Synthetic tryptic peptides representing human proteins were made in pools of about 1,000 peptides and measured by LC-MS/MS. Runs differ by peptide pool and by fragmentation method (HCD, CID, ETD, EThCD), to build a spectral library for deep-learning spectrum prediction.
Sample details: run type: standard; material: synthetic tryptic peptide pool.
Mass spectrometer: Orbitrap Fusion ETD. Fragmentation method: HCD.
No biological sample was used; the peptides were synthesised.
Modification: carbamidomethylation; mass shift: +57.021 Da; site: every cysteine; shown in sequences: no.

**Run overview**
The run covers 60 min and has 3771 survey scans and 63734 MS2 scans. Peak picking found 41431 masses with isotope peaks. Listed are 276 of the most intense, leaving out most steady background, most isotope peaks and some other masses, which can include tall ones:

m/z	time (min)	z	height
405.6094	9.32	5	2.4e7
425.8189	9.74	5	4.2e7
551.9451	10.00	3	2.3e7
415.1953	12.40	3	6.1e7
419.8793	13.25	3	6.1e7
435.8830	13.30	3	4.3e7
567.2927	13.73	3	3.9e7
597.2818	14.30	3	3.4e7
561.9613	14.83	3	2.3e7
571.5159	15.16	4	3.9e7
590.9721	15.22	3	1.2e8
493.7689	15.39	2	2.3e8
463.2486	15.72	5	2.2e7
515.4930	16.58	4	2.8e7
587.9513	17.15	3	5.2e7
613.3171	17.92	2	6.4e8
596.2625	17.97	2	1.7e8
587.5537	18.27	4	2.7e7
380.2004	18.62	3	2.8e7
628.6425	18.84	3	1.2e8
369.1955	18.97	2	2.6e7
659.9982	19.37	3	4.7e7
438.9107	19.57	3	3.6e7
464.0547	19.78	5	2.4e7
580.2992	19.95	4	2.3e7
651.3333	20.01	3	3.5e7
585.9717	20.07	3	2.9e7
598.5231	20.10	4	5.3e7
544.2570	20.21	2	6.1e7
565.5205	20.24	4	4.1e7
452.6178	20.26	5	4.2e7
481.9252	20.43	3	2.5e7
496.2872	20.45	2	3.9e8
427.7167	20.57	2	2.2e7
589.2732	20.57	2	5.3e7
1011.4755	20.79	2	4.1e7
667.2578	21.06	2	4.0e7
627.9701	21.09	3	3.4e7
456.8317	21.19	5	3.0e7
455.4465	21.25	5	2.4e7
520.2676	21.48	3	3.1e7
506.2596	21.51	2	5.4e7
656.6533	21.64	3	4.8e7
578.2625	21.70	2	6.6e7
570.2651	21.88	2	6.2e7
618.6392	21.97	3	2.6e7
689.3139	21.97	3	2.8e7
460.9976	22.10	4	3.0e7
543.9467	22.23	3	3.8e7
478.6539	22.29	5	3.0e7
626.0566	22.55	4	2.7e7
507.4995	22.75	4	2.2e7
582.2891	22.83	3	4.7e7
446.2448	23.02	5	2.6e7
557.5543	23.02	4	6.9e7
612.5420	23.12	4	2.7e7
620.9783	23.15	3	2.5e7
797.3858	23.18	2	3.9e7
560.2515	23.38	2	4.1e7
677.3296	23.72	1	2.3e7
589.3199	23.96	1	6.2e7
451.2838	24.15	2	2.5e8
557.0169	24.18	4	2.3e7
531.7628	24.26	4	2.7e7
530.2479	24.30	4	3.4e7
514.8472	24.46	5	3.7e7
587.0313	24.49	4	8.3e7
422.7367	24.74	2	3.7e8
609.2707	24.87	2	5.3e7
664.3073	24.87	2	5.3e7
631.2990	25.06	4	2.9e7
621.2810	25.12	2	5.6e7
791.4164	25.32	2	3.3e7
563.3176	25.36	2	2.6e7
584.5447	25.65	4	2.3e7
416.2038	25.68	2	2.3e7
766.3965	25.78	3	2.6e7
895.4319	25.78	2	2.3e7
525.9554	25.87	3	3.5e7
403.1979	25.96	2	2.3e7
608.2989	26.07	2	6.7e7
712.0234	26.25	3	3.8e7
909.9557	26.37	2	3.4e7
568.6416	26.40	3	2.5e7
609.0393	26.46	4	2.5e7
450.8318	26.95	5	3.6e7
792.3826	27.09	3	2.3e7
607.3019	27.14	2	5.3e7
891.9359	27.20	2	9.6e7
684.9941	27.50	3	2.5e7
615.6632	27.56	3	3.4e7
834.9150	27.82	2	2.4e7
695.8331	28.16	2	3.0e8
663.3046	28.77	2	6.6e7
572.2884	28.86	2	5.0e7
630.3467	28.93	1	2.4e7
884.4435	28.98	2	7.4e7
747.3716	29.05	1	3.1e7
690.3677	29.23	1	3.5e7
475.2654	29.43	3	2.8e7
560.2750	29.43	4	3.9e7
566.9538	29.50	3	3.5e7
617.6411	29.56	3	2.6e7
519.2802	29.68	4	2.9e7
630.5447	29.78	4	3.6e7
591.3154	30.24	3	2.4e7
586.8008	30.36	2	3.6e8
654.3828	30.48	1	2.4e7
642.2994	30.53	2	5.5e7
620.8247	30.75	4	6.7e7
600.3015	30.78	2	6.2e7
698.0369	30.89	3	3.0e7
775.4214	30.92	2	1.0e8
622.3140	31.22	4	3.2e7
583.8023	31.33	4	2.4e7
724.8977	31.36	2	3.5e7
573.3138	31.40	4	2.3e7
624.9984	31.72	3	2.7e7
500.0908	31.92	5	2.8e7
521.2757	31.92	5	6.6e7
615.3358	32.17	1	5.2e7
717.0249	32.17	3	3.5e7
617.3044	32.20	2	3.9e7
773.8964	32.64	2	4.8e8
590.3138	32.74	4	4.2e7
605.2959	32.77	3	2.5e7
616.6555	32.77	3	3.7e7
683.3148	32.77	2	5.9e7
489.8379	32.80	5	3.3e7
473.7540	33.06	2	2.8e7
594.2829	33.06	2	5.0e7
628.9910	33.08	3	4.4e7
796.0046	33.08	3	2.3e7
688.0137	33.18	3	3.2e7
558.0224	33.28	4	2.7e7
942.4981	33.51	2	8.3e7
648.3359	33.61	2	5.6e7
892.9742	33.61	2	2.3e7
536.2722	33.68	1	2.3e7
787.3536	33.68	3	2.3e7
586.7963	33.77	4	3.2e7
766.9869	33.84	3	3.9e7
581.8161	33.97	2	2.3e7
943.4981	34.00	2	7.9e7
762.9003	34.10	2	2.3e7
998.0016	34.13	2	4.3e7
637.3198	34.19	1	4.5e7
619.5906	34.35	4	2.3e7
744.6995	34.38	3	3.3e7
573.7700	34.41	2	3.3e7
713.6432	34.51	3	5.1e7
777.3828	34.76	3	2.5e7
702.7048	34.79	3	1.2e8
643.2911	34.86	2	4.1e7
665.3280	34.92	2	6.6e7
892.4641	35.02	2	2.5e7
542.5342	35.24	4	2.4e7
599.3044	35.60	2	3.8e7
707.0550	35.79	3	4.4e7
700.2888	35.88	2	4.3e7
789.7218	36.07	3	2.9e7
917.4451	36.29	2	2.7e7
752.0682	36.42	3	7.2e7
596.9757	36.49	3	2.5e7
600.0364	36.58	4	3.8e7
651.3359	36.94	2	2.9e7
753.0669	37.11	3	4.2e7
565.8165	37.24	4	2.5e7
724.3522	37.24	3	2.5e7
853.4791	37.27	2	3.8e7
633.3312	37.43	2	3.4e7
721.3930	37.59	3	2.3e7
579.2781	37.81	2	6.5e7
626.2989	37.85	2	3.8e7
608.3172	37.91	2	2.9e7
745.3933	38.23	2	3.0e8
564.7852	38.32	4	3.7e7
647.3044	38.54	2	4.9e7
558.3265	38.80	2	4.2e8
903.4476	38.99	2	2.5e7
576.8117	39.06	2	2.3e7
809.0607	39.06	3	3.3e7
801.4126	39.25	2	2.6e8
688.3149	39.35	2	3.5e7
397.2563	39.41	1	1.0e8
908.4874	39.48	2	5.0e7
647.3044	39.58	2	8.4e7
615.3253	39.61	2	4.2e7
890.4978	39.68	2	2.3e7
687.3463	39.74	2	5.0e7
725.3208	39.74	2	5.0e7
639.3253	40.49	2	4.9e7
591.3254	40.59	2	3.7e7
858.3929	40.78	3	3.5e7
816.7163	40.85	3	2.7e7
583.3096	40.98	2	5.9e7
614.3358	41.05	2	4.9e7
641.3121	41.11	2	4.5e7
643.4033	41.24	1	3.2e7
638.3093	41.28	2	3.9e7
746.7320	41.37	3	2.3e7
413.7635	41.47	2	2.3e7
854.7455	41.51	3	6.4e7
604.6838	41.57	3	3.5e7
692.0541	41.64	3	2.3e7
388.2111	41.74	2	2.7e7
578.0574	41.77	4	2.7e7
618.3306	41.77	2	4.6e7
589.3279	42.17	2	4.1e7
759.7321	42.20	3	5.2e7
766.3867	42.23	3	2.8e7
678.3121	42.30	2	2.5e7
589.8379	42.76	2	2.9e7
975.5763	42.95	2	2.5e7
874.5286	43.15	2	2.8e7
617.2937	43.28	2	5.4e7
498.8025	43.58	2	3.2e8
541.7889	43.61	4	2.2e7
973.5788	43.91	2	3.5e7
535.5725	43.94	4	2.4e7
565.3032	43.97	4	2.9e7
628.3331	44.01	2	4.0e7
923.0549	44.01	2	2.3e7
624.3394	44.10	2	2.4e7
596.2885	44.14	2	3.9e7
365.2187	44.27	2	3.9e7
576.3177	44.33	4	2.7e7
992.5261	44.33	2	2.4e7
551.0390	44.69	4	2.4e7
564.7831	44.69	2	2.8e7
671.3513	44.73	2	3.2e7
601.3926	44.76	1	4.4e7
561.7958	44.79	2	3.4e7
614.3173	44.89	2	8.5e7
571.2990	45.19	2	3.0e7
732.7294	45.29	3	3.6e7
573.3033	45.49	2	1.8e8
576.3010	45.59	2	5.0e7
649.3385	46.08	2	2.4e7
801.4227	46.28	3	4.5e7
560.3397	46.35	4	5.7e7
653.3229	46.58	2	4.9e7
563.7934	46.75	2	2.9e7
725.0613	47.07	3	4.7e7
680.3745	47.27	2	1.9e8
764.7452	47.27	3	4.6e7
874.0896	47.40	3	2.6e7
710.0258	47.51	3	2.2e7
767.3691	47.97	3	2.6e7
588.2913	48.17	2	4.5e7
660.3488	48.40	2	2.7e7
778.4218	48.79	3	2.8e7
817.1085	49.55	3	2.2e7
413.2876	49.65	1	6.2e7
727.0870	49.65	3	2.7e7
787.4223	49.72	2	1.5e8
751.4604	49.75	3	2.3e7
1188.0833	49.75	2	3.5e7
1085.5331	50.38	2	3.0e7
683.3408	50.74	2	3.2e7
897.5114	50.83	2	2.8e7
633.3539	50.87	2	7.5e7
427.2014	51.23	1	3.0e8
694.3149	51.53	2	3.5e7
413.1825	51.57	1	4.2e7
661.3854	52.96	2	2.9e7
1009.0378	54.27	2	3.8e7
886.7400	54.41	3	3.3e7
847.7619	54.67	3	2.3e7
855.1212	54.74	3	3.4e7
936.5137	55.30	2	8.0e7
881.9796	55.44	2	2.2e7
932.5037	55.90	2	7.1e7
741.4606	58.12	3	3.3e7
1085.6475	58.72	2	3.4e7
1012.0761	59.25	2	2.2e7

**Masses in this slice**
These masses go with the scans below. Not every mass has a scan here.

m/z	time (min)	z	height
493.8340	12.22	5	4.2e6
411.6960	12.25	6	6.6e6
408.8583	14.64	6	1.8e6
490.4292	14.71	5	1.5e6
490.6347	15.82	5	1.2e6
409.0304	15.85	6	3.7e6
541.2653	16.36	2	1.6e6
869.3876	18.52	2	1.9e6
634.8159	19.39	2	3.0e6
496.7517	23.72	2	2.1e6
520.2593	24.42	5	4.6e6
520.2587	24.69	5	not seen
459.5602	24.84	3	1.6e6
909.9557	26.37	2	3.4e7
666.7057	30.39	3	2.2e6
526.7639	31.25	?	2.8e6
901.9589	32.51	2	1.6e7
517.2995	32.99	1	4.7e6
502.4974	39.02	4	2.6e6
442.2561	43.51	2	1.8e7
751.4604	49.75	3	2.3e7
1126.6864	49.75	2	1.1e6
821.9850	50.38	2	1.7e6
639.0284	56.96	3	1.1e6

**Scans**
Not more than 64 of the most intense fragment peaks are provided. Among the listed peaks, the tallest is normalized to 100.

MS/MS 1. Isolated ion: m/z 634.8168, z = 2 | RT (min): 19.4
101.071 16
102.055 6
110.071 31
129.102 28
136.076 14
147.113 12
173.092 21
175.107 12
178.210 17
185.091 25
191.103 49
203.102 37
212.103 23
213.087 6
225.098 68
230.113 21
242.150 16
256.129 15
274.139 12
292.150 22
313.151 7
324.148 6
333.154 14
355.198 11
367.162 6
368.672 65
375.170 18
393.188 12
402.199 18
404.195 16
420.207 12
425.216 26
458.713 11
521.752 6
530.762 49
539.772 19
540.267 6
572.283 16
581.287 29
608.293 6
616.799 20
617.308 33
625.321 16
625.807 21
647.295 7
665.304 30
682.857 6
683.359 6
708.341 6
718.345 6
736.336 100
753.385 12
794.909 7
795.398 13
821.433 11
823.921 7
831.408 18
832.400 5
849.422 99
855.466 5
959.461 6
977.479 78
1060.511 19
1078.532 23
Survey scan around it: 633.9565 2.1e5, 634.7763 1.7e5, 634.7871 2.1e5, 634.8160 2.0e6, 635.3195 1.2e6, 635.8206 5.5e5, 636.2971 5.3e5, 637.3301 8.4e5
Potential peptides:
#1 HSPAGSQALQTTA, 0.99
Annotated peaks:
* 736.336 = b8
* 849.422 = b9
* 977.479 = b10
* 225.098 = b2
* 368.672 = b8²⁺
* 191.103 = y2
* 530.762 = b11-H2O²⁺
* 203.102 = internal TT
* 110.071 = imm(H)
* 665.304 = b7
* 581.287 = b12-H2O²⁺
* 425.216 = b9²⁺
* 185.091 = internal SP
* 212.103 = internal QT-H2O
* 1078.532 = b11
* 292.150 = y3
* 230.113 = internal QT
* 625.807 = p-H2O²⁺
* 173.092 = y2-H2O
* 1060.511 = b11-H2O
* 539.772 = b11²⁺
* 831.408 = b9-H2O
* 402.199 = y4-H2O
* 101.071 = imm(Q)
* 242.150 = internal LQ
* 256.129 = internal SPA
* 333.154 = b7²⁺
* 420.207 = y4
* 274.139 = y3-H2O
* 393.188 = b4
* 175.107 = internal TT-CO
* 821.433 = a9
* 647.295 = b7-H2O
* 313.151 = internal SPAG
* 324.148 = b7-H2O²⁺
* 959.461 = b10-H2O
* 708.341 = a8
* 540.267 = b11²⁺ 13C
* 832.400 = b9-NH3

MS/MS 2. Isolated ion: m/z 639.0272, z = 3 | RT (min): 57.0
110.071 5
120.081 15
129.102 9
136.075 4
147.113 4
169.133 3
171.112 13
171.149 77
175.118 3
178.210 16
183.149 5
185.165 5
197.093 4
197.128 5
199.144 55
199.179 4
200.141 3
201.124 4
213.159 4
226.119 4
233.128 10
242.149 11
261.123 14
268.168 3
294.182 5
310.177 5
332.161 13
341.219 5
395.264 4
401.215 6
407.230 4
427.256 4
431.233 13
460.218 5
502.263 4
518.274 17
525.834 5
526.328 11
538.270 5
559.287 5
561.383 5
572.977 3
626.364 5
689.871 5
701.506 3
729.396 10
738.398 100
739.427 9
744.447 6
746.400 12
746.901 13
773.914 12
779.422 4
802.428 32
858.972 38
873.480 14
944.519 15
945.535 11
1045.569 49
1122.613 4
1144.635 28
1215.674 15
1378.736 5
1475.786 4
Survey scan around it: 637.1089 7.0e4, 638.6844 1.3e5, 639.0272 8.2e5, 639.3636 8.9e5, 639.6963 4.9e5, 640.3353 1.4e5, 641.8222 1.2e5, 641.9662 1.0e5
Potential peptides:
#1 VVIGAPYAVTAELLSHFK, 0.99
Annotated peaks:
* 738.398 = y13²⁺
* 171.149 = a2
* 199.144 = b2
* 1045.569 = y9
* 858.972 = y16²⁺
* 802.428 = y15²⁺
* 1144.635 = y10
* 518.274 = y4
* 944.519 = y8
* 1215.674 = y11
* 120.081 = imm(F)
* 873.480 = y7
* 261.123 = internal PY
* 332.161 = internal APY
* 171.112 = internal IG
* 431.233 = internal PYAV
* 773.914 = y14²⁺
* 242.149 = internal IGA
* 945.535 = y8 13C
* 233.128 = internal PY-CO
* 729.396 = y13-H2O²⁺
* 129.102 = y1-H2O
* 744.447 = y6
* 341.219 = internal VIGA
* 185.165 = internal VI-CO
* 1378.736 = y12
* 689.871 = y12²⁺
* 110.071 = imm(H)
* 294.182 = y2
* 1475.786 = y13
* 201.124 = internal VT
* 226.119 = internal GAP
* 147.113 = y1
* 427.256 = internal AELL
* 136.075 = imm(Y)
* 213.159 = internal VI
* 572.977 = y16³⁺

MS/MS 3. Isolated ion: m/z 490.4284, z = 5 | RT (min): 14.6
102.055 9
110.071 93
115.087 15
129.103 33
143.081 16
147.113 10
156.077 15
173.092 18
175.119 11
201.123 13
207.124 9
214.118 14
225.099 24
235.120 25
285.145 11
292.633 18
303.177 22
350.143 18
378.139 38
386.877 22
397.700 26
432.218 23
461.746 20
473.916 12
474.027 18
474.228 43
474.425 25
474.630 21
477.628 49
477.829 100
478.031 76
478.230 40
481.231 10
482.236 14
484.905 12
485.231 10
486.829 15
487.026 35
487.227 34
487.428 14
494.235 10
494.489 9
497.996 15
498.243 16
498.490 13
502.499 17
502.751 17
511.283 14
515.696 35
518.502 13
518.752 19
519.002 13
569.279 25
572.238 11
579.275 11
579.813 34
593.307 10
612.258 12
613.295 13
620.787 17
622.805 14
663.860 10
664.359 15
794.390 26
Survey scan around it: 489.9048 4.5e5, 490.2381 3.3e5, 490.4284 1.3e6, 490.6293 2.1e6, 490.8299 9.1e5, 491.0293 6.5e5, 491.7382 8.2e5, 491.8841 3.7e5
Potential peptides:
#1 [Gln->pyro-Glu]-QEHPHTDSDLM[Oxidation]HVKPQHEQR, 0.99
Annotated peaks:
* 477.829 = p-CH4SO⁵⁺ 13C
* 110.071 = imm(H)
* 478.031 = p-CH4SO⁵⁺ 13C2
* 477.628 = p-CH4SO⁵⁺
* 478.230 = p-CH4SO⁵⁺ 13C3
* 378.139 = b3
* 515.696 = b9²⁺
* 487.026 = p-NH3⁵⁺
* 579.813 = y9²⁺
* 487.227 = p-NH3⁵⁺ 13C
* 794.390 = y6
* 397.700 = y6²⁺
* 569.279 = y4
* 432.218 = y3
* 386.877 = y9³⁺
* 303.177 = y2
* 461.746 = y7²⁺
* 350.143 = a3
* 486.829 = p-H2O⁵⁺
* 511.283 = y8²⁺
* 487.428 = p-NH3⁵⁺ 13C2
* 612.258 = b5
* 572.238 = b10²⁺
* 579.275 = y14³⁺
* 175.119 = y1
* 285.145 = y4²⁺
* 102.055 = imm(E)

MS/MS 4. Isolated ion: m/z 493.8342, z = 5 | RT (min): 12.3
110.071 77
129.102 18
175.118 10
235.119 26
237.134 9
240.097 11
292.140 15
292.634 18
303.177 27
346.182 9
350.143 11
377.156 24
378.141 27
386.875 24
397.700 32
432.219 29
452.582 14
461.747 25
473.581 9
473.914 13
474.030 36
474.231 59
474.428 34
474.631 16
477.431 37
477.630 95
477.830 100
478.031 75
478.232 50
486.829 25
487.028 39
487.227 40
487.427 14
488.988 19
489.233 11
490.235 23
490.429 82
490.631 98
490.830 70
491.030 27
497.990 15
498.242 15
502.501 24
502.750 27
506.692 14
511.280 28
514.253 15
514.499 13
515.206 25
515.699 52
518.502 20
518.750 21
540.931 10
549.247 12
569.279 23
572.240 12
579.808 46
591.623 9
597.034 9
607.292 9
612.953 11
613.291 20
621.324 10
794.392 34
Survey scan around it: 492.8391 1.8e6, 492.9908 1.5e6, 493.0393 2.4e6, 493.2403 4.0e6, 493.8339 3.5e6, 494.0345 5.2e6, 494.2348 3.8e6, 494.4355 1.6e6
Against scan 3, this peptide measures about 17.03 Da heavier. Shared peaks include scan 3's y3, y4, y6, y6²⁺, y7²⁺, y8²⁺, y9²⁺ and y9³⁺.
Potential peptides:
#1 QEHPHTDSDLM[Oxidation]HVKPQHEQR, 0.99
Annotated peaks:
* 490.631 = p-NH3⁵⁺ 13C
* 490.429 = p-NH3⁵⁺
* 110.071 = imm(H)
* 490.830 = p-NH3⁵⁺ 13C2
* 515.699 = b9-NH3²⁺
* 579.808 = y9²⁺
* 794.392 = y6
* 397.700 = y6²⁺
* 432.219 = y3
* 511.280 = y8²⁺
* 303.177 = y2
* 491.030 = p-NH3⁵⁺ 13C3
* 378.141 = b3-NH3
* 461.747 = y7²⁺
* 377.156 = b3-H2O
* 386.875 = y9³⁺
* 490.235 = p-H2O⁵⁺
* 569.279 = y4
* 613.291 = y15³⁺ 13C
* 473.914 = y11³⁺ 13C
* 572.240 = b10-NH3²⁺
* 240.097 = b2-H2O
* 612.953 = y15³⁺
* 175.118 = y1
* 540.931 = y13³⁺
* 473.581 = y11³⁺

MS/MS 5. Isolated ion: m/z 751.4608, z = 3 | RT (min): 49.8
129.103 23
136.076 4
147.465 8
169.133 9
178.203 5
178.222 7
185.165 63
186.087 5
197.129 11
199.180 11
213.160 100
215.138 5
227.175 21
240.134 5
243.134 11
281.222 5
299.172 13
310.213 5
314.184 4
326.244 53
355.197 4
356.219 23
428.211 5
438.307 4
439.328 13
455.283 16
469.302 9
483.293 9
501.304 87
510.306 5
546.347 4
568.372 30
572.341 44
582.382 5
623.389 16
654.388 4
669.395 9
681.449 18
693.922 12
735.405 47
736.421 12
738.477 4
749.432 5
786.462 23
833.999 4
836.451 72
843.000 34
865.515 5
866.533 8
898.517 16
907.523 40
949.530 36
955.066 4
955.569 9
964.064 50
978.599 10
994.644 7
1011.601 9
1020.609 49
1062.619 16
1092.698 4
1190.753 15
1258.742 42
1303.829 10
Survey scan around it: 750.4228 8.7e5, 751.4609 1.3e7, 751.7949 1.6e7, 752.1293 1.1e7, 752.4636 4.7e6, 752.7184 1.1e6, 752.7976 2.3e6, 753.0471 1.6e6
Potential peptides:
#1 LVILEIGQKPVILTYAPGTVK, 0.99
Annotated peaks:
* 213.160 = b2
* 501.304 = y5
* 836.451 = y8
* 185.165 = a2
* 326.244 = b3
* 964.064 = y18²⁺
* 1020.609 = y19²⁺
* 735.405 = y7
* 572.341 = y6
* 1258.742 = y12
* 907.523 = y17²⁺
* 949.530 = y9
* 843.000 = y16²⁺
* 568.372 = b5
* 129.103 = y1-H2O
* 356.219 = internal ILE
* 786.462 = y15²⁺
* 227.175 = internal IL
* 681.449 = b6
* 1062.619 = y10
* 455.283 = internal VILE
* 898.517 = y17-H2O²⁺
* 1190.753 = b11
* 439.328 = b4
* 299.172 = internal IGQ
* 736.421 = y7 13C
* 693.922 = y13²⁺
* 243.134 = internal LE
* 197.129 = internal PV
* 199.180 = internal IL-CO
* 1303.829 = b12
* 169.133 = internal PV-CO
* 469.302 = internal ILEI
* 1011.601 = y19-H2O²⁺
* 483.293 = y5-H2O
* 955.569 = y18-H2O²⁺ 13C
* 866.533 = b8
* 186.087 = internal GQ
* 310.213 = internal PVI
* 215.138 = internal LT
* 749.432 = y14-NH3²⁺
* 428.211 = internal EIGQ
* 314.184 = internal GQK
* 955.066 = y18-H2O²⁺
* 136.076 = imm(Y)
* 546.347 = b10²⁺
* 833.999 = y16-H2O²⁺
* 738.477 = b7
* 355.197 = internal PGTV
* 438.307 = internal KPVI

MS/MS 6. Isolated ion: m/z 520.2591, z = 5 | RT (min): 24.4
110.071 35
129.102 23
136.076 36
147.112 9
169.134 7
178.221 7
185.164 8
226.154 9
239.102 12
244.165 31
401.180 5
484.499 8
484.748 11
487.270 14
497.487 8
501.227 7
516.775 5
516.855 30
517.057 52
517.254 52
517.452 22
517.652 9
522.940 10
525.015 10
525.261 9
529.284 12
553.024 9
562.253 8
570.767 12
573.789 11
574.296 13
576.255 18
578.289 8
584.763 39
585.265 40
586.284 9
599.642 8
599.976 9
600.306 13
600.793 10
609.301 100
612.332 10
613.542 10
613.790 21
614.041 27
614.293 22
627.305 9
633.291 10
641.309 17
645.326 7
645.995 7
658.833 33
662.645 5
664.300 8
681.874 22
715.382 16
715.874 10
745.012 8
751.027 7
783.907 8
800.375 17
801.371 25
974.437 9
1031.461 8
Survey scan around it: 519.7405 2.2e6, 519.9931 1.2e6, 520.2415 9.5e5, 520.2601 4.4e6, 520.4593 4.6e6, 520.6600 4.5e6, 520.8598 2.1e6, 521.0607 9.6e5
Potential peptides:
#1 KQDEYHMVHLVCTSRTPPSSPK, 0.99
Annotated peaks:
* 609.301 = y11²⁺
* 517.254 = p-NH3⁵⁺ 13C2
* 517.057 = p-NH3⁵⁺ 13C
* 585.265 = b9²⁺ 13C
* 584.763 = b9²⁺
* 136.076 = imm(Y)
* 110.071 = imm(H)
* 658.833 = y12²⁺
* 244.165 = y2
* 516.855 = p-NH3⁵⁺
* 129.102 = y1-H2O
* 517.452 = p-NH3⁵⁺ 13C3
* 576.255 = b9-NH3²⁺
* 641.309 = b10²⁺
* 715.382 = y13²⁺
* 600.306 = y16³⁺ 13C2
* 529.284 = y10²⁺
* 600.793 = y11-NH3²⁺
* 612.332 = y6
* 522.940 = y14³⁺
* 715.874 = y13²⁺ 13C
* 226.154 = y2-H2O
* 599.976 = y16³⁺ 13C
* 147.112 = y1
* 664.300 = b5
* 783.907 = y14²⁺
* 1031.461 = b8
* 599.642 = y16³⁺
* 645.326 = y17³⁺
* 501.227 = b4
* 662.645 = b16³⁺
* 401.180 = b6²⁺

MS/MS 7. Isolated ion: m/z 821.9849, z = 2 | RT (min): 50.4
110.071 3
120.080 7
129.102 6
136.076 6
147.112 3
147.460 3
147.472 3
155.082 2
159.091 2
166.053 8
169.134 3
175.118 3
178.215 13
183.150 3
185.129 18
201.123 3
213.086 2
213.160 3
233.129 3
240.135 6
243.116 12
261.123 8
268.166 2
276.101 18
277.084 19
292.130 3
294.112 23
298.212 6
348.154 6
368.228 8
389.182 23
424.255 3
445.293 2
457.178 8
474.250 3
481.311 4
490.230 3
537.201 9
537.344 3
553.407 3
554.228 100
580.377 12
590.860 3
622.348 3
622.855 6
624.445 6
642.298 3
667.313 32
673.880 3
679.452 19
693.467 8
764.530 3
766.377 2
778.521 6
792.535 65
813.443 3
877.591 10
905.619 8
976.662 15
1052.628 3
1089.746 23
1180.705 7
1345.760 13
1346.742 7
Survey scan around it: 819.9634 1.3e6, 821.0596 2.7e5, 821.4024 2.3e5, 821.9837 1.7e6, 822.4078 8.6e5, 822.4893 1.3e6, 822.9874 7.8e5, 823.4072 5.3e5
Potential peptides:
#1 LAIPAAKLVVLPYQM[Oxidation], 0.99
Annotated peaks:
* 554.228 = y4
* 667.313 = y5
* 389.182 = internal PYQ
* 1089.746 = b11
* 294.112 = y2
* 277.084 = y2-NH3
* 276.101 = y2-H2O
* 185.129 = b2
* 976.662 = b10
* 1345.760 = y12
* 580.377 = internal PAAKLV
* 877.591 = b9
* 537.201 = y4-NH3
* 166.053 = y1
* 368.228 = internal PAAK
* 457.178 = y3
* 261.123 = internal PY
* 1346.742 = y12 13C
* 778.521 = b8
* 298.212 = b3
* 136.076 = imm(Y)
* 240.135 = internal PAA
* 481.311 = internal PAAKL
* 537.344 = b6
* 233.129 = internal PY-CO
* 213.160 = internal LV
* 292.130 = internal YQ
* 490.230 = y4-CH4SO
* 766.377 = y6

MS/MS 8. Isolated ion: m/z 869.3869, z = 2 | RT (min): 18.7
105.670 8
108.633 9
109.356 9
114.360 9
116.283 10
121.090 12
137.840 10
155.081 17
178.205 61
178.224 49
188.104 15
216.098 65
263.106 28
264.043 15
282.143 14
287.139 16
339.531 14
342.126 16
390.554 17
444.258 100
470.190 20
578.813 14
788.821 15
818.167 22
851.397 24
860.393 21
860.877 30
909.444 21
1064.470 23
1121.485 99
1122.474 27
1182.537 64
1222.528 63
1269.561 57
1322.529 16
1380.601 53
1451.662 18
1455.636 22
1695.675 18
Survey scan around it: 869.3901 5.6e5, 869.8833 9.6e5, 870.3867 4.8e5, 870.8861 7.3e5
Potential peptides:
#1 NTAAGTTGGGSCCVPTAR, 0.90
Annotated peaks:
* 444.258 = y4
* 1121.485 = y11
* 216.098 = b2
* 1222.528 = y12
* 1380.601 = y14
* 860.877 = p-NH3²⁺
* 1122.474 = y11 13C
* 1064.470 = y10
* 860.393 = p-H2O²⁺
* 1451.662 = y15
* 287.139 = b3
* 188.104 = a2

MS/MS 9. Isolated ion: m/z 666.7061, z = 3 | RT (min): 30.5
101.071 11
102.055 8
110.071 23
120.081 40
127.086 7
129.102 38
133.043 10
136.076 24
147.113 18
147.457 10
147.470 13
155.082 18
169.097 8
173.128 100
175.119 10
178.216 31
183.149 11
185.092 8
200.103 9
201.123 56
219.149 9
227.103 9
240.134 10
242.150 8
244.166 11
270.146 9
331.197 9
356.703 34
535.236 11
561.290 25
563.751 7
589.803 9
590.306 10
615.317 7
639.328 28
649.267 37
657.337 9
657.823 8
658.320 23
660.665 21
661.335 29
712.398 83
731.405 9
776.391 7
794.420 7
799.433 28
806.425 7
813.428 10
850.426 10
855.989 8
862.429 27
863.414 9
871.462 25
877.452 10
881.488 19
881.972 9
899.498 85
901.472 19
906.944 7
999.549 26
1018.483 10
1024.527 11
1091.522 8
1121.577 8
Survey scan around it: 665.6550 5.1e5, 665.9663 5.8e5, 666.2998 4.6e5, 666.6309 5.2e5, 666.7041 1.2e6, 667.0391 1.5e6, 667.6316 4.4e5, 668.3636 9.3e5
Potential peptides:
#1 SISIQRVSQVSTPGAGVSPK, 0.99
Annotated peaks:
* 173.128 = a2
* 899.498 = y18²⁺
* 712.398 = y8
* 201.123 = b2
* 129.102 = y1-H2O
* 356.703 = y8²⁺
* 799.433 = y16²⁺
* 999.549 = b9
* 147.113 = y1
* 155.082 = internal PG
* 244.166 = y2
* 101.071 = imm(Q)
* 270.146 = b3-H2O
* 331.197 = y3
* 242.150 = internal IQ
* 855.989 = y17²⁺
* 185.092 = internal SP
* 127.086 = internal PG-CO

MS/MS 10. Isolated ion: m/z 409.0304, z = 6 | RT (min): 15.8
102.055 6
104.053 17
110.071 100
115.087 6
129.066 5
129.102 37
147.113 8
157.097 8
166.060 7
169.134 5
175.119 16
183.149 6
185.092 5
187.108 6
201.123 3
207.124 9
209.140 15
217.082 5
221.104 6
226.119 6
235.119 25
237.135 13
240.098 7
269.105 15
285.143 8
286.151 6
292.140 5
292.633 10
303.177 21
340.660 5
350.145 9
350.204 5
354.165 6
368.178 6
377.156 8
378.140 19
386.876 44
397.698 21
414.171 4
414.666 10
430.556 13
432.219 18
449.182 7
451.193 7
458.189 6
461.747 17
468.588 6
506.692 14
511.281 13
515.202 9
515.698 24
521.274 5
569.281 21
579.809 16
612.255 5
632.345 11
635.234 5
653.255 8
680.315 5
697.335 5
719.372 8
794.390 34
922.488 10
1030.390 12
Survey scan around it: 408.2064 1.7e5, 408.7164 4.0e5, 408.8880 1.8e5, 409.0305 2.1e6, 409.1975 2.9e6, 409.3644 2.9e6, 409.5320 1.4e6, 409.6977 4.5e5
Compared with scan 4, this peptide measures about 16.00 Da lighter. Shared peaks include that scan's y3, y4, y6, y6²⁺, y7²⁺, y8²⁺, y9²⁺ and y9³⁺.
Potential peptides:
#1 QEHPHTDSDLMHVKPQHEQR, 0.99
Annotated peaks:
* 110.071 = imm(H)
* 386.876 = y9³⁺
* 794.390 = y6
* 235.119 = internal HP
* 515.698 = b9-NH3²⁺
* 303.177 = y2
* 569.281 = y4
* 397.698 = y6²⁺
* 378.140 = b3-NH3
* 432.219 = y3
* 104.053 = imm(M)
* 461.747 = y7²⁺
* 175.119 = y1
* 579.809 = y9²⁺
* 209.140 = internal HV-CO
* 269.105 = internal MH
* 237.135 = internal HV
* 430.556 = y10³⁺
* 511.281 = y8²⁺
* 1030.390 = b9-NH3
* 414.666 = b7-NH3²⁺
* 922.488 = y7
* 515.202 = b9-H2O²⁺
* 207.124 = internal HP-CO
* 377.156 = b3-H2O
* 653.255 = internal PHTDSD
* 285.143 = y4²⁺
* 240.098 = b2-H2O
* 451.193 = internal PHTD
* 286.151 = y2-NH3
* 226.119 = internal PQ
* 102.055 = imm(E)
* 368.178 = internal MHV
* 680.315 = y5-NH3
* 697.335 = y5
* 217.082 = internal TD
* 340.660 = y5-NH3²⁺
* 612.255 = b5-NH3
* 414.171 = b7-H2O²⁺

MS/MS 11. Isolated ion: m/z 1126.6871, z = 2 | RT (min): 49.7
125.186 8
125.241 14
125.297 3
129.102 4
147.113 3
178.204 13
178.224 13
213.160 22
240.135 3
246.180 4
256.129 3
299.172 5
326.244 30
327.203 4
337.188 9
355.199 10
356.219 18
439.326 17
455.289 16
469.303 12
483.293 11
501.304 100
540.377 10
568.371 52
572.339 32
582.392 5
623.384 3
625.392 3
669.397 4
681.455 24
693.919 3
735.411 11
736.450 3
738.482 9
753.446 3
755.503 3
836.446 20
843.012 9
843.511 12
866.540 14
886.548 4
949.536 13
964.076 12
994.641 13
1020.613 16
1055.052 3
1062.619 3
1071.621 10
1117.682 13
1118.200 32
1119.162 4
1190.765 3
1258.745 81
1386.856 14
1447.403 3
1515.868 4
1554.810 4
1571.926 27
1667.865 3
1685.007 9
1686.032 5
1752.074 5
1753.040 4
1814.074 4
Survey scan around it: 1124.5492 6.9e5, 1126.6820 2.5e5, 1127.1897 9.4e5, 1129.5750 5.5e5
Same neutral mass as scan 5, at another charge and at about the same time. The peaks in common include that scan's y8, y9, y10, y12, y13²⁺, y16²⁺, y18²⁺ and y19²⁺.
Potential peptides:
#1 LVILEIGQKPVILTYAPGTVK, 0.99
Annotated peaks:
* 501.304 = y5
* 1258.745 = y12
* 568.371 = b5
* 572.339 = y6
* 1118.200 = p-NH3²⁺
* 326.244 = b3
* 1571.926 = y15
* 681.455 = b6
* 213.160 = b2
* 836.446 = y8
* 356.219 = internal ILE
* 439.326 = b4
* 455.289 = internal VILE
* 1020.613 = y19²⁺
* 1386.856 = y13
* 866.540 = b8
* 949.536 = y9
* 1117.682 = p-H2O²⁺
* 994.641 = b9
* 843.511 = y16²⁺ 13C
* 469.303 = internal ILEI
* 964.076 = y18²⁺
* 483.293 = y5-H2O
* 735.411 = y7
* 540.377 = a5
* 355.199 = internal PGTV
* 843.012 = y16²⁺
* 738.482 = b7
* 1685.007 = y16
* 1752.074 = b16
* 1686.032 = y16 13C
* 299.172 = internal IGQ
* 246.180 = y2
* 129.102 = y1-H2O
* 1814.074 = y17
* 256.129 = internal PGT
* 1190.765 = b11
* 1062.619 = y10
* 693.919 = y13²⁺
* 147.113 = y1

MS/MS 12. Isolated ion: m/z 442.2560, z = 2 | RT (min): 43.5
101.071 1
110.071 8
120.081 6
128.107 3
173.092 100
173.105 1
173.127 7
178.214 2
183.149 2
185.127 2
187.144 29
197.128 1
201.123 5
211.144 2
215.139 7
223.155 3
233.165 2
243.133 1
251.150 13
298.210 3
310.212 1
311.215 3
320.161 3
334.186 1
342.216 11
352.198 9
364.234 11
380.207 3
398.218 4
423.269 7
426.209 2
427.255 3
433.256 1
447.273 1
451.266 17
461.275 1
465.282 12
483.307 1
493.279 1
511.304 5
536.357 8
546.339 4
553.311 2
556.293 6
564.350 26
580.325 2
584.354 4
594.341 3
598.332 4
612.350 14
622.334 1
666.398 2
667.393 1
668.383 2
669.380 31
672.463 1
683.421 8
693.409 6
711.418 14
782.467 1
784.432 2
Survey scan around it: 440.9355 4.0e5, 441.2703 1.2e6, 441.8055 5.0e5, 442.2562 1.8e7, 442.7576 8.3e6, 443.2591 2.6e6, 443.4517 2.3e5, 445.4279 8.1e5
Potential peptides:
#1 VTLHLFPG, 0.90
#2 IIHSLFPG, 0.05
Annotated peaks, assuming the first:
* 173.092 = y2
* 187.144 = internal TL-CO
* 564.350 = b5
* 451.266 = b4
* 711.418 = b6
* 251.150 = internal LH
* 465.282 = internal TLHL
* 364.234 = internal LHL
* 352.198 = internal TLH
* 536.357 = a5
* 683.421 = a6
* 110.071 = imm(H)
* 173.127 = a2
* 423.269 = a4
* 215.139 = internal TL
* 120.081 = imm(F)
* 693.409 = b6-H2O
* 511.304 = internal LHLF
* 201.123 = b2
* 398.218 = internal HLF
* 546.339 = b5-H2O
* 320.161 = y3
* 223.155 = internal LH-CO
* 784.432 = y7
* 197.128 = internal TL-H2O
* 334.186 = internal TLH-H2O

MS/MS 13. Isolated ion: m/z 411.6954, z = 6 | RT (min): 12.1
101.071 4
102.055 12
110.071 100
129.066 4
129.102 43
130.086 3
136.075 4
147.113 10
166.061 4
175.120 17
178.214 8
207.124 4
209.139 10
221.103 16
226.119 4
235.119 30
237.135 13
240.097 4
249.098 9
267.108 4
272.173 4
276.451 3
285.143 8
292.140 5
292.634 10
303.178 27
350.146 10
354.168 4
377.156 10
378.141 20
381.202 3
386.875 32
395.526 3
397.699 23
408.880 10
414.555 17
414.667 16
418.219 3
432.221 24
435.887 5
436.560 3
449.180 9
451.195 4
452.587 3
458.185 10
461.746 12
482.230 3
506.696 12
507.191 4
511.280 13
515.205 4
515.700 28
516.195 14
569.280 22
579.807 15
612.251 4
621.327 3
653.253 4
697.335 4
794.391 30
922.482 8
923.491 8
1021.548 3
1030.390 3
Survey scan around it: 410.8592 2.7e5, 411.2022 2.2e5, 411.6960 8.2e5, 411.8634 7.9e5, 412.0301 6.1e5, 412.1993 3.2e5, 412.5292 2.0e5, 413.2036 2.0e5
The same neutral mass as scan 4, in a different charge state and at about the same time. Shared peaks include that scan's y3, y4, y6, y6²⁺, y7²⁺, y8²⁺, y9²⁺ and y9³⁺.
Potential peptides:
#1 QEHPHTDSDLM[Oxidation]HVKPQHEQR, 0.99
Annotated peaks:
* 110.071 = imm(H)
* 386.875 = y9³⁺
* 235.119 = internal HP
* 794.391 = y6
* 515.700 = b9-NH3²⁺
* 303.178 = y2
* 432.221 = y3
* 397.699 = y6²⁺
* 569.280 = y4
* 378.141 = b3-NH3
* 175.120 = y1
* 414.667 = b7-NH3²⁺
* 579.807 = y9²⁺
* 516.195 = b9-NH3²⁺ 13C
* 237.135 = internal HV
* 511.280 = y8²⁺
* 461.746 = y7²⁺
* 102.055 = imm(E)
* 209.139 = internal HV-CO
* 377.156 = b3-H2O
* 458.185 = b8-NH3²⁺
* 249.098 = internal EH-H2O
* 285.143 = y4²⁺
* 923.491 = y7 13C
* 922.482 = y7
* 435.887 = y10³⁺
* 612.251 = b5-NH3
* 451.195 = internal PHTD
* 207.124 = internal HP-CO
* 226.119 = internal PQ
* 697.335 = y5
* 240.097 = b2-H2O
* 267.108 = internal EH
* 653.253 = internal PHTDSD
* 101.071 = a1
* 1030.390 = b9-NH3
* 1021.548 = y8

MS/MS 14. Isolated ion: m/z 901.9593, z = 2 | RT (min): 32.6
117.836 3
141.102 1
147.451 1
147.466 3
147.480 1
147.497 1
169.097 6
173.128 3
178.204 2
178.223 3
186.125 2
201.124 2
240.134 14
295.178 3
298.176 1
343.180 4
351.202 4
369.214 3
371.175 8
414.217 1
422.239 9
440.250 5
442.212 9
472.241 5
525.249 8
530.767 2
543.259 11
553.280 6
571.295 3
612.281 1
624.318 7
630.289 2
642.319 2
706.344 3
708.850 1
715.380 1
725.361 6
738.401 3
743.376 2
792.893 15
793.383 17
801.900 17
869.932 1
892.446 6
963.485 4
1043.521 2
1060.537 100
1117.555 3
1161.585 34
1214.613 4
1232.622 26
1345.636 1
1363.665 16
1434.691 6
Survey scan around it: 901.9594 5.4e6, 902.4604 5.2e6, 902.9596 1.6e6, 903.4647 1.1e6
Potential peptides:
#1 SLPAAMATPAVSGSNSVSR, 0.99
Annotated peaks:
* 1060.537 = y11
* 1161.585 = y12
* 1232.622 = y13
* 801.900 = y17²⁺
* 793.383 = y8
* 1363.665 = y14
* 792.893 = y17-H2O²⁺
* 240.134 = internal PAA
* 543.259 = internal PAAMAT
* 422.239 = b5-H2O
* 442.212 = internal PAAMA
* 371.175 = internal PAAM
* 624.318 = b7-H2O
* 169.097 = internal PA
* 553.280 = b6-H2O
* 892.446 = y9
* 725.361 = b8-H2O
* 1434.691 = y15
* 440.250 = b5
* 351.202 = b4-H2O
* 963.485 = y10
* 1214.613 = y13-H2O
* 369.214 = b4
* 706.344 = y7
* 571.295 = b6
* 173.128 = a2
* 530.767 = y11²⁺
* 201.124 = b2
* 642.319 = b7
* 743.376 = b8
* 1043.521 = y11-NH3
* 141.102 = internal PA-CO
* 715.380 = a8
* 1345.636 = y14-H2O
* 298.176 = b3
* 708.850 = y15-H2O²⁺

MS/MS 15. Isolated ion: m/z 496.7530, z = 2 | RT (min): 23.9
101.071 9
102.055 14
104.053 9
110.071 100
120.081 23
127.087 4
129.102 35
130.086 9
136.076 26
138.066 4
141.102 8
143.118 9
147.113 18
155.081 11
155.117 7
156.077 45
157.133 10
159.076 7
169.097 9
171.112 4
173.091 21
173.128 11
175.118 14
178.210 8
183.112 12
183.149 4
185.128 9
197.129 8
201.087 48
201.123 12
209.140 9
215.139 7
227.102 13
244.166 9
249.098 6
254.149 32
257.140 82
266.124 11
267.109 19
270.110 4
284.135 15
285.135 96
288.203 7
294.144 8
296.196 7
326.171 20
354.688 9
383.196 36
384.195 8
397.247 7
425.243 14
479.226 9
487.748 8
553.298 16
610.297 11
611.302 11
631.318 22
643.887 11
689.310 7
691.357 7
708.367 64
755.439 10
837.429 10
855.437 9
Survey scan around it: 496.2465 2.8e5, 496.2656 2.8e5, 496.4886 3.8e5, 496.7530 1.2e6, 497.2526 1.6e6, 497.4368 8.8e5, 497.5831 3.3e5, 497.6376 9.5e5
Potential peptides:
#1 HFPEVVQH, 0.99
Annotated peaks:
* 110.071 = imm(H)
* 285.135 = b2
* 257.140 = a2
* 708.367 = y6
* 156.077 = y1
* 120.081 = imm(F)
* 326.171 = internal PEV
* 267.109 = y2-NH3
* 553.298 = internal PEVVQ
* 284.135 = y2
* 425.243 = internal PEVV
* 102.055 = imm(E)
* 227.102 = internal PE
* 610.297 = b5
* 266.124 = y2-H2O
* 837.429 = b7
* 101.071 = imm(Q)
* 354.688 = y6²⁺
* 855.437 = y7
* 487.748 = p-H2O²⁺
* 691.357 = b6-H2O
* 138.066 = y1-H2O

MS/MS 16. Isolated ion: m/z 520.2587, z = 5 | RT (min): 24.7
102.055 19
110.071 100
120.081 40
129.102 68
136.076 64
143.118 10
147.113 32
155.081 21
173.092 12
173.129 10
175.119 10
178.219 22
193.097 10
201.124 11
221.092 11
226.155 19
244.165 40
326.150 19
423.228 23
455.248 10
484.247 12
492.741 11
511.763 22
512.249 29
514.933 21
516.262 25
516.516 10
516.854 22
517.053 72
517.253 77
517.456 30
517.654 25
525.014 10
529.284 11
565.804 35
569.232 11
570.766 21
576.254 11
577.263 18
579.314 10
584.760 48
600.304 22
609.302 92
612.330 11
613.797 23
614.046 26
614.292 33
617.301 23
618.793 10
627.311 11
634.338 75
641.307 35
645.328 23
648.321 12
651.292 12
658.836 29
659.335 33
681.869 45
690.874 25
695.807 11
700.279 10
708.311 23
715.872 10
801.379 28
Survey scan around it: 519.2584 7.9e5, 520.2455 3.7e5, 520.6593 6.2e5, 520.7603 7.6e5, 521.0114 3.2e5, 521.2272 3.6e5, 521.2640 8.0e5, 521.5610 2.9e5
Same precursor as scan 6 and at about the same time. The peaks in common include scan 6's b10²⁺, y1, y2, y6, y10²⁺, y11²⁺, y12²⁺ and y17³⁺.
Potential peptides:
#1 KQDEYHMVHLVCTSRTPPSSPK, 0.90
Annotated peaks:
* 110.071 = imm(H)
* 609.302 = y11²⁺
* 129.102 = y1-H2O
* 136.076 = imm(Y)
* 584.760 = b9²⁺
* 120.081 = b2-H2O²⁺
* 244.165 = y2
* 641.307 = b10²⁺
* 659.335 = y12²⁺ 13C
* 147.113 = y1
* 658.836 = y12²⁺
* 645.328 = y17³⁺
* 600.304 = y11-H2O²⁺
* 516.854 = p-NH3⁵⁺
* 102.055 = imm(E)
* 226.155 = y2-H2O
* 529.284 = y10²⁺
* 576.254 = b9-NH3²⁺
* 612.330 = y6

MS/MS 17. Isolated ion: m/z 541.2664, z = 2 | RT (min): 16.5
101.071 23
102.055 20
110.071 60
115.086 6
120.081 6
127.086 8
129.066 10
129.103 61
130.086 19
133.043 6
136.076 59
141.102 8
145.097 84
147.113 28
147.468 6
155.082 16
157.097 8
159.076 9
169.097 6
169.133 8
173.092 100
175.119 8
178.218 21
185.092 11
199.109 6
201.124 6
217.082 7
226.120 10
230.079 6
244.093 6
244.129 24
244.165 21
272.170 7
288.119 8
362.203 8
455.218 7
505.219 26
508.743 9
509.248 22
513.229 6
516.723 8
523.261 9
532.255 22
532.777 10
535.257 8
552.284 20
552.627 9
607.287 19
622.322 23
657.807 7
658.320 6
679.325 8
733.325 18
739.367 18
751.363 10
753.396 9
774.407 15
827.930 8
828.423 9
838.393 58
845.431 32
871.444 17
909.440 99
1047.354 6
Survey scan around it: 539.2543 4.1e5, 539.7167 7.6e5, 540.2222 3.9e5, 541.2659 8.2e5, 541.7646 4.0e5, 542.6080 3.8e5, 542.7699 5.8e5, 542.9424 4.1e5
Potential peptides:
#1 TAASELM[Oxidation]SQK, 0.99
Annotated peaks:
* 173.092 = b2
* 909.440 = y8
* 145.097 = a2
* 129.103 = y1-H2O
* 838.393 = y7
* 845.431 = y8-CH4SO
* 147.113 = y1
* 244.129 = b3
* 622.322 = y5
* 101.071 = imm(Q)
* 532.255 = p-H2O²⁺
* 102.055 = imm(E)
* 130.086 = y1-NH3
* 155.082 = b2-H2O
* 774.407 = y7-CH4SO
* 226.120 = b3-H2O
* 751.363 = y6
* 159.076 = internal AS
* 288.119 = internal ASE
* 362.203 = y3
* 217.082 = internal SE
* 455.218 = y8²⁺

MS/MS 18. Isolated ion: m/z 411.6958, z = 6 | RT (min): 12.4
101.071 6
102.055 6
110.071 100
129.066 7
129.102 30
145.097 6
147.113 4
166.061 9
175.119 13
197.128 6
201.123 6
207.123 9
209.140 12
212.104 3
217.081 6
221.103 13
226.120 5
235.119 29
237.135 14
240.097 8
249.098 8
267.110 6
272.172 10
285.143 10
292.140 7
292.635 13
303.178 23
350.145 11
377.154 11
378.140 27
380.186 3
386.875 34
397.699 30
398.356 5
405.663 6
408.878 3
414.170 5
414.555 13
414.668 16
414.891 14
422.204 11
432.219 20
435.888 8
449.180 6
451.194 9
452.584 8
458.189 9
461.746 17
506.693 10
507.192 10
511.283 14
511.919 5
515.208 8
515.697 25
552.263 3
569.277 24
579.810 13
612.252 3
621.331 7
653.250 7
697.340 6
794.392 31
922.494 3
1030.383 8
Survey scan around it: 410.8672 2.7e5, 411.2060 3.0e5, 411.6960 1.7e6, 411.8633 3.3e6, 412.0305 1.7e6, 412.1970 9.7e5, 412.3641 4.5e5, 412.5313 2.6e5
Same precursor as scan 13 and at about the same time. Shared peaks include that scan's y6, y6²⁺, y7, y7²⁺, y8²⁺, y9²⁺, y9³⁺ and y10³⁺.
Potential peptides:
#1 QEHPHTDSDLM[Oxidation]HVKPQHEQR, 0.99
Annotated peaks:
* 110.071 = imm(H)
* 386.875 = y9³⁺
* 794.392 = y6
* 397.699 = y6²⁺
* 235.119 = internal HP
* 378.140 = b3-NH3
* 515.697 = b9-NH3²⁺
* 569.277 = y4
* 303.178 = y2
* 432.219 = y3
* 461.746 = y7²⁺
* 414.668 = b7-NH3²⁺
* 511.283 = y8²⁺
* 237.135 = internal HV
* 175.119 = y1
* 579.810 = y9²⁺
* 209.140 = internal HV-CO
* 377.154 = b3-H2O
* 285.143 = y4²⁺
* 458.189 = b8-NH3²⁺
* 207.123 = internal HP-CO
* 451.194 = internal PHTD
* 435.888 = y10³⁺
* 249.098 = internal EH-H2O
* 1030.383 = b9-NH3
* 240.097 = b2-H2O
* 653.250 = internal PHTDSD
* 102.055 = imm(E)
* 217.081 = internal TD
* 697.340 = y5
* 101.071 = a1
* 267.110 = internal EH
* 511.919 = y12³⁺
* 226.120 = internal PQ
* 414.170 = b7-H2O²⁺
* 922.494 = y7
* 612.252 = b5-NH3

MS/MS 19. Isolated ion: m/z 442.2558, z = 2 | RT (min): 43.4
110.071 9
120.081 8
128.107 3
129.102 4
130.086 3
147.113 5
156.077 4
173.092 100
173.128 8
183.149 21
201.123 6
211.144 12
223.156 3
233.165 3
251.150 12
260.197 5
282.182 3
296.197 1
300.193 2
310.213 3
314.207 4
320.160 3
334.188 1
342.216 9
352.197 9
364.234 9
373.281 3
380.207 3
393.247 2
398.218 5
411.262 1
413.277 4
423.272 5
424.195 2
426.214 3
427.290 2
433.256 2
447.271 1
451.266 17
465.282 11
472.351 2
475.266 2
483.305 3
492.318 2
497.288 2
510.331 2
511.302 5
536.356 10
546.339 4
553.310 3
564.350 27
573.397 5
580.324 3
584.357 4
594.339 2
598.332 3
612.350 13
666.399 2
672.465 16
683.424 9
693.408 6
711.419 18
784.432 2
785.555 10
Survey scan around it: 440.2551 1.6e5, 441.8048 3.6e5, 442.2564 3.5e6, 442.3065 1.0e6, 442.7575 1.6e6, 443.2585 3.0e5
Same precursor as scan 12 and at about the same time. Shared peaks include scan 12's b2, b4, b5, b6, y2, y3 and y7.
Potential peptides:
#1 VTLHLFPG, 0.98
Annotated peaks:
* 173.092 = y2
* 564.350 = b5
* 711.419 = b6
* 451.266 = b4
* 251.150 = internal LH
* 465.282 = internal TLHL
* 536.356 = a5
* 364.234 = internal LHL
* 110.071 = imm(H)
* 352.197 = internal TLH
* 683.424 = a6
* 120.081 = imm(F)
* 173.128 = a2
* 693.408 = b6-H2O
* 201.123 = b2
* 423.272 = a4
* 398.218 = internal HLF
* 511.302 = internal LHLF
* 546.339 = b5-H2O
* 314.207 = b3
* 223.156 = internal LH-CO
* 320.160 = y3
* 784.432 = y7
* 334.188 = internal TLH-H2O
* 296.197 = b3-H2O

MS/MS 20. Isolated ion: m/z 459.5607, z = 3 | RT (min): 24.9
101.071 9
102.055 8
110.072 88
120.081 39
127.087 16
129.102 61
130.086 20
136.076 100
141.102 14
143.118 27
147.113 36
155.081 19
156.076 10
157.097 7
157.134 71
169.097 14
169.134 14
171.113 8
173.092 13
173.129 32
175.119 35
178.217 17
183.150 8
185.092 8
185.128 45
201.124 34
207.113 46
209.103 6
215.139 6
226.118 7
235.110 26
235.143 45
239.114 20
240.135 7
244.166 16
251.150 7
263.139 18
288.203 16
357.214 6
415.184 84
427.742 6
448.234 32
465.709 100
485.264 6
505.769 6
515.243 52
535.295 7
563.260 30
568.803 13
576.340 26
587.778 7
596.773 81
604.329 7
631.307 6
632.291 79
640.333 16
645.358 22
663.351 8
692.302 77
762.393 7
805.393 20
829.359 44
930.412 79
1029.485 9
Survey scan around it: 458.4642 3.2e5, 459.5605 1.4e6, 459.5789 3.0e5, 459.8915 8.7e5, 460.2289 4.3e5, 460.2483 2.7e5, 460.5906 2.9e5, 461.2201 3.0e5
Potential peptides:
#1 LAYVTHEDICR, 0.99
Annotated peaks:
* 136.076 = imm(Y)
* 465.709 = y7²⁺
* 110.072 = imm(H)
* 415.184 = y6²⁺
* 596.773 = y9²⁺
* 632.291 = y10²⁺
* 930.412 = y7
* 692.302 = y5
* 157.134 = a2
* 515.243 = y8²⁺
* 207.113 = internal AY-CO
* 185.128 = b2
* 235.143 = internal YV-CO
* 829.359 = y6
* 175.119 = y1
* 201.124 = internal VT
* 448.234 = y3
* 173.129 = internal VT-CO
* 563.260 = y4
* 235.110 = internal AY
* 239.114 = internal TH
* 263.139 = internal YV
* 1029.485 = y8
* 102.055 = imm(E)

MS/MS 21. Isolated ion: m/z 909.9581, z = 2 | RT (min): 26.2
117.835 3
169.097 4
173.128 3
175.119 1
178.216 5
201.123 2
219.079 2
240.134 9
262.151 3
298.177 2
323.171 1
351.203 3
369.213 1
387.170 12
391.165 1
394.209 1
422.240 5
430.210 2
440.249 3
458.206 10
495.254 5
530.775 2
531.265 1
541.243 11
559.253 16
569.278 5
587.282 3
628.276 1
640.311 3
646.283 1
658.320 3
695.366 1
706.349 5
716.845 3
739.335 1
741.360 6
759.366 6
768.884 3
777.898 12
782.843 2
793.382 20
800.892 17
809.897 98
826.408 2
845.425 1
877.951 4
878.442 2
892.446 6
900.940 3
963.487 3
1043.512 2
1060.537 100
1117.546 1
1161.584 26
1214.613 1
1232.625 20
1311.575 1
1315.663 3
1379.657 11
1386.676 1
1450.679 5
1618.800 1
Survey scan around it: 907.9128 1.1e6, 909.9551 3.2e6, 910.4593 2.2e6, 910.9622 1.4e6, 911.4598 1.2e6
Relative to scan 14, the neutral mass is about 16.00 Da heavier. The peaks in common include scan 14's y7, y8, y9, y10, y11, y11²⁺, y12 and y13. Shifted by that mass: scan 14's b6 to 587.282, b7 to 658.320, b8 to 759.366, y14 to 1379.657, y15 to 1450.679.
Potential peptides:
#1 SLPAAM[Oxidation]ATPAVSGSNSVSR, 0.99
Annotated peaks:
* 1060.537 = y11
* 809.897 = y17²⁺
* 1161.584 = y12
* 793.382 = y8
* 1232.625 = y13
* 800.892 = y17-H2O²⁺
* 559.253 = internal PAAM[Oxidation]AT
* 387.170 = internal PAAM[Oxidation]
* 777.898 = y17-CH4SO²⁺
* 1379.657 = y14
* 458.206 = internal PAAM[Oxidation]A
* 240.134 = internal PAA
* 759.366 = b8
* 892.446 = y9
* 741.360 = b8-H2O
* 422.240 = b5-H2O
* 1450.679 = y15
* 569.278 = b6-H2O
* 706.349 = y7
* 877.951 = p-CH4SO²⁺
* 169.097 = internal PA
* 587.282 = b6
* 1315.663 = y14-CH4SO
* 640.311 = b7-H2O
* 440.249 = b5
* 716.845 = y15-H2O²⁺
* 900.940 = p-H2O²⁺
* 262.151 = y2
* 658.320 = b7
* 351.203 = b4-H2O
* 173.128 = a2
* 963.487 = y10
* 1043.512 = y11-NH3
* 219.079 = internal AM[Oxidation]
* 530.775 = y11²⁺
* 201.123 = b2
* 298.177 = b3
* 878.442 = p-CH4SO²⁺ 13C
* 391.165 = internal AM[Oxidation]AT
* 1214.613 = y13-H2O
* 369.213 = b4
* 175.119 = y1
* 695.366 = b8-CH4SO
* 1618.800 = y17

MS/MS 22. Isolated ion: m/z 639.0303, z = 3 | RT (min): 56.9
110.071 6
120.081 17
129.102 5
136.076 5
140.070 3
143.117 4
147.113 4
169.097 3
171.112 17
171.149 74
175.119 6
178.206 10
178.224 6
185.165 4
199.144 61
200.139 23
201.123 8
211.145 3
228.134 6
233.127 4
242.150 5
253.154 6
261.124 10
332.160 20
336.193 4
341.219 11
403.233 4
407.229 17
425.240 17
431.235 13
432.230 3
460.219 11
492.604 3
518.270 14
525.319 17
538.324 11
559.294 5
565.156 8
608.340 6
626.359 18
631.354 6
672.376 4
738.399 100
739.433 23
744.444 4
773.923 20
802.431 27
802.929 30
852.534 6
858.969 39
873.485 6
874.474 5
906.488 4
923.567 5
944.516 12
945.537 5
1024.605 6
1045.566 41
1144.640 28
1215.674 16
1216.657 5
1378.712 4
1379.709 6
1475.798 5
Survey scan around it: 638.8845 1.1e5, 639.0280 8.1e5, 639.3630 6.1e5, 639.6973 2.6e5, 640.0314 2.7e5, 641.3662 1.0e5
Same precursor as scan 2 and at about the same time. Shared peaks include scan 2's y10, y11, y12, y13, y13²⁺, y14²⁺, y15²⁺ and y16²⁺.
Potential peptides:
#1 VVIGAPYAVTAELLSHFK, 0.99
Annotated peaks:
* 738.399 = y13²⁺
* 171.149 = a2
* 199.144 = b2
* 1045.566 = y9
* 858.969 = y16²⁺
* 802.929 = y15²⁺ 13C
* 1144.640 = y10
* 802.431 = y15²⁺
* 332.160 = internal APY
* 773.923 = y14²⁺
* 120.081 = imm(F)
* 171.112 = internal IG
* 1215.674 = y11
* 518.270 = y4
* 431.235 = y3
* 944.516 = y8
* 341.219 = internal VIGA
* 261.124 = internal PY
* 201.123 = internal VT
* 1024.605 = b11-H2O
* 608.340 = y11²⁺
* 873.485 = y7
* 631.354 = y5
* 1379.709 = y12 13C
* 110.071 = imm(H)
* 136.076 = imm(Y)
* 874.474 = y7 13C
* 242.150 = internal IGA
* 129.102 = y1-H2O
* 1475.798 = y13
* 744.444 = y6
* 233.127 = internal PY-CO
* 143.117 = internal IG-CO
* 147.113 = y1
* 1378.712 = y12
* 432.230 = y3 13C
* 169.097 = internal AP

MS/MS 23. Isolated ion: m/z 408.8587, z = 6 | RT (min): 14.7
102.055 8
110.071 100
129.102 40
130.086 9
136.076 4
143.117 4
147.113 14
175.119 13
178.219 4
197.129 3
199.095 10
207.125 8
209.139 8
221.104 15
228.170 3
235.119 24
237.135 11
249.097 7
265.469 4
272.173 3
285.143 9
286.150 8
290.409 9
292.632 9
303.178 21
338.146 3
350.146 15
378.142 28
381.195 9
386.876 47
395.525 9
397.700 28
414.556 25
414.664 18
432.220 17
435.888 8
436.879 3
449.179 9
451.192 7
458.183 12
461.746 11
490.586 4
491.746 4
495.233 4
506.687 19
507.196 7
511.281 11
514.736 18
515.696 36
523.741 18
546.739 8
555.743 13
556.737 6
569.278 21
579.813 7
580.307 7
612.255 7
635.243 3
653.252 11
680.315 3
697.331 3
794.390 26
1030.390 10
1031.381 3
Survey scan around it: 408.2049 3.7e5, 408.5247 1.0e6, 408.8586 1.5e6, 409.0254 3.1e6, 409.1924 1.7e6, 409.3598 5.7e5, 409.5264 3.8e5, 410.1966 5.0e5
Same neutral mass as scan 3, in a different charge state and at about the same time. Shared peaks include scan 3's y4, y4²⁺, y6, y6²⁺, y7²⁺, y8²⁺, y9²⁺ and y9³⁺.
Potential peptides:
#1 [Gln->pyro-Glu]-QEHPHTDSDLM[Oxidation]HVKPQHEQR, 0.99
Annotated peaks:
* 110.071 = imm(H)
* 386.876 = y9³⁺
* 515.696 = b9²⁺
* 378.142 = b3
* 397.700 = y6²⁺
* 794.390 = y6
* 235.119 = internal HP
* 303.178 = y2
* 569.278 = y4
* 506.687 = b9-H2O²⁺
* 414.664 = b7²⁺
* 432.220 = y3
* 350.146 = a3
* 175.119 = y1
* 458.183 = b8²⁺
* 237.135 = internal HV
* 511.281 = y8²⁺
* 653.252 = internal PHTDSD
* 461.746 = y7²⁺
* 1030.390 = b9
* 285.143 = y4²⁺
* 449.179 = b8-H2O²⁺
* 102.055 = imm(E)
* 435.888 = y10³⁺
* 209.139 = internal HV-CO
* 286.150 = y2-NH3
* 207.125 = internal HP-CO
* 507.196 = b9-H2O²⁺ 13C
* 451.192 = internal PHTD
* 612.255 = b5
* 580.307 = y9²⁺ 13C
* 579.813 = y9²⁺
* 265.469 = y6³⁺
* 680.315 = y5-NH3
* 697.331 = y5
* 1031.381 = b9 13C
* 228.170 = internal VK

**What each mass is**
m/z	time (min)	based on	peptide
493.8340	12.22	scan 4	QEHPHTDSDLM[Oxidation]HVKPQHEQR
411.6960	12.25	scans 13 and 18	QEHPHTDSDLM[Oxidation]HVKPQHEQR
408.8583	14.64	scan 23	[Gln->pyro-Glu]-QEHPHTDSDLM[Oxidation]HVKPQHEQR
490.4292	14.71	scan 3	[Gln->pyro-Glu]-QEHPHTDSDLM[Oxidation]HVKPQHEQR
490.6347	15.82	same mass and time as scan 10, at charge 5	QEHPHTDSDLMHVKPQHEQR
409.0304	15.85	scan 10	QEHPHTDSDLMHVKPQHEQR
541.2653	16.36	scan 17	TAASELM[Oxidation]SQK
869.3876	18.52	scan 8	NTAAGTTGGGSCCVPTAR
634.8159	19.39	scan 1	HSPAGSQALQTTA
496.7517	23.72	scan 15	HFPEVVQH
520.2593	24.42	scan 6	KQDEYHMVHLVCTSRTPPSSPK
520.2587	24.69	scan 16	KQDEYHMVHLVCTSRTPPSSPK
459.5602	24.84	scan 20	LAYVTHEDICR
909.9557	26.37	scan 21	SLPAAM[Oxidation]ATPAVSGSNSVSR
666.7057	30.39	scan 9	SISIQRVSQVSTPGAGVSPK
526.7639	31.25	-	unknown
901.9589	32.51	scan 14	SLPAAMATPAVSGSNSVSR
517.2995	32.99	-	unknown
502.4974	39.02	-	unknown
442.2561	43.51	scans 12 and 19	VTLHLFPG
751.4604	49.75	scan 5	LVILEIGQKPVILTYAPGTVK
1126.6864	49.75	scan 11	LVILEIGQKPVILTYAPGTVK
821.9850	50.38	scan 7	LAIPAAKLVVLPYQM[Oxidation]
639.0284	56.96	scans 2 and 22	VVIGAPYAVTAELLSHFK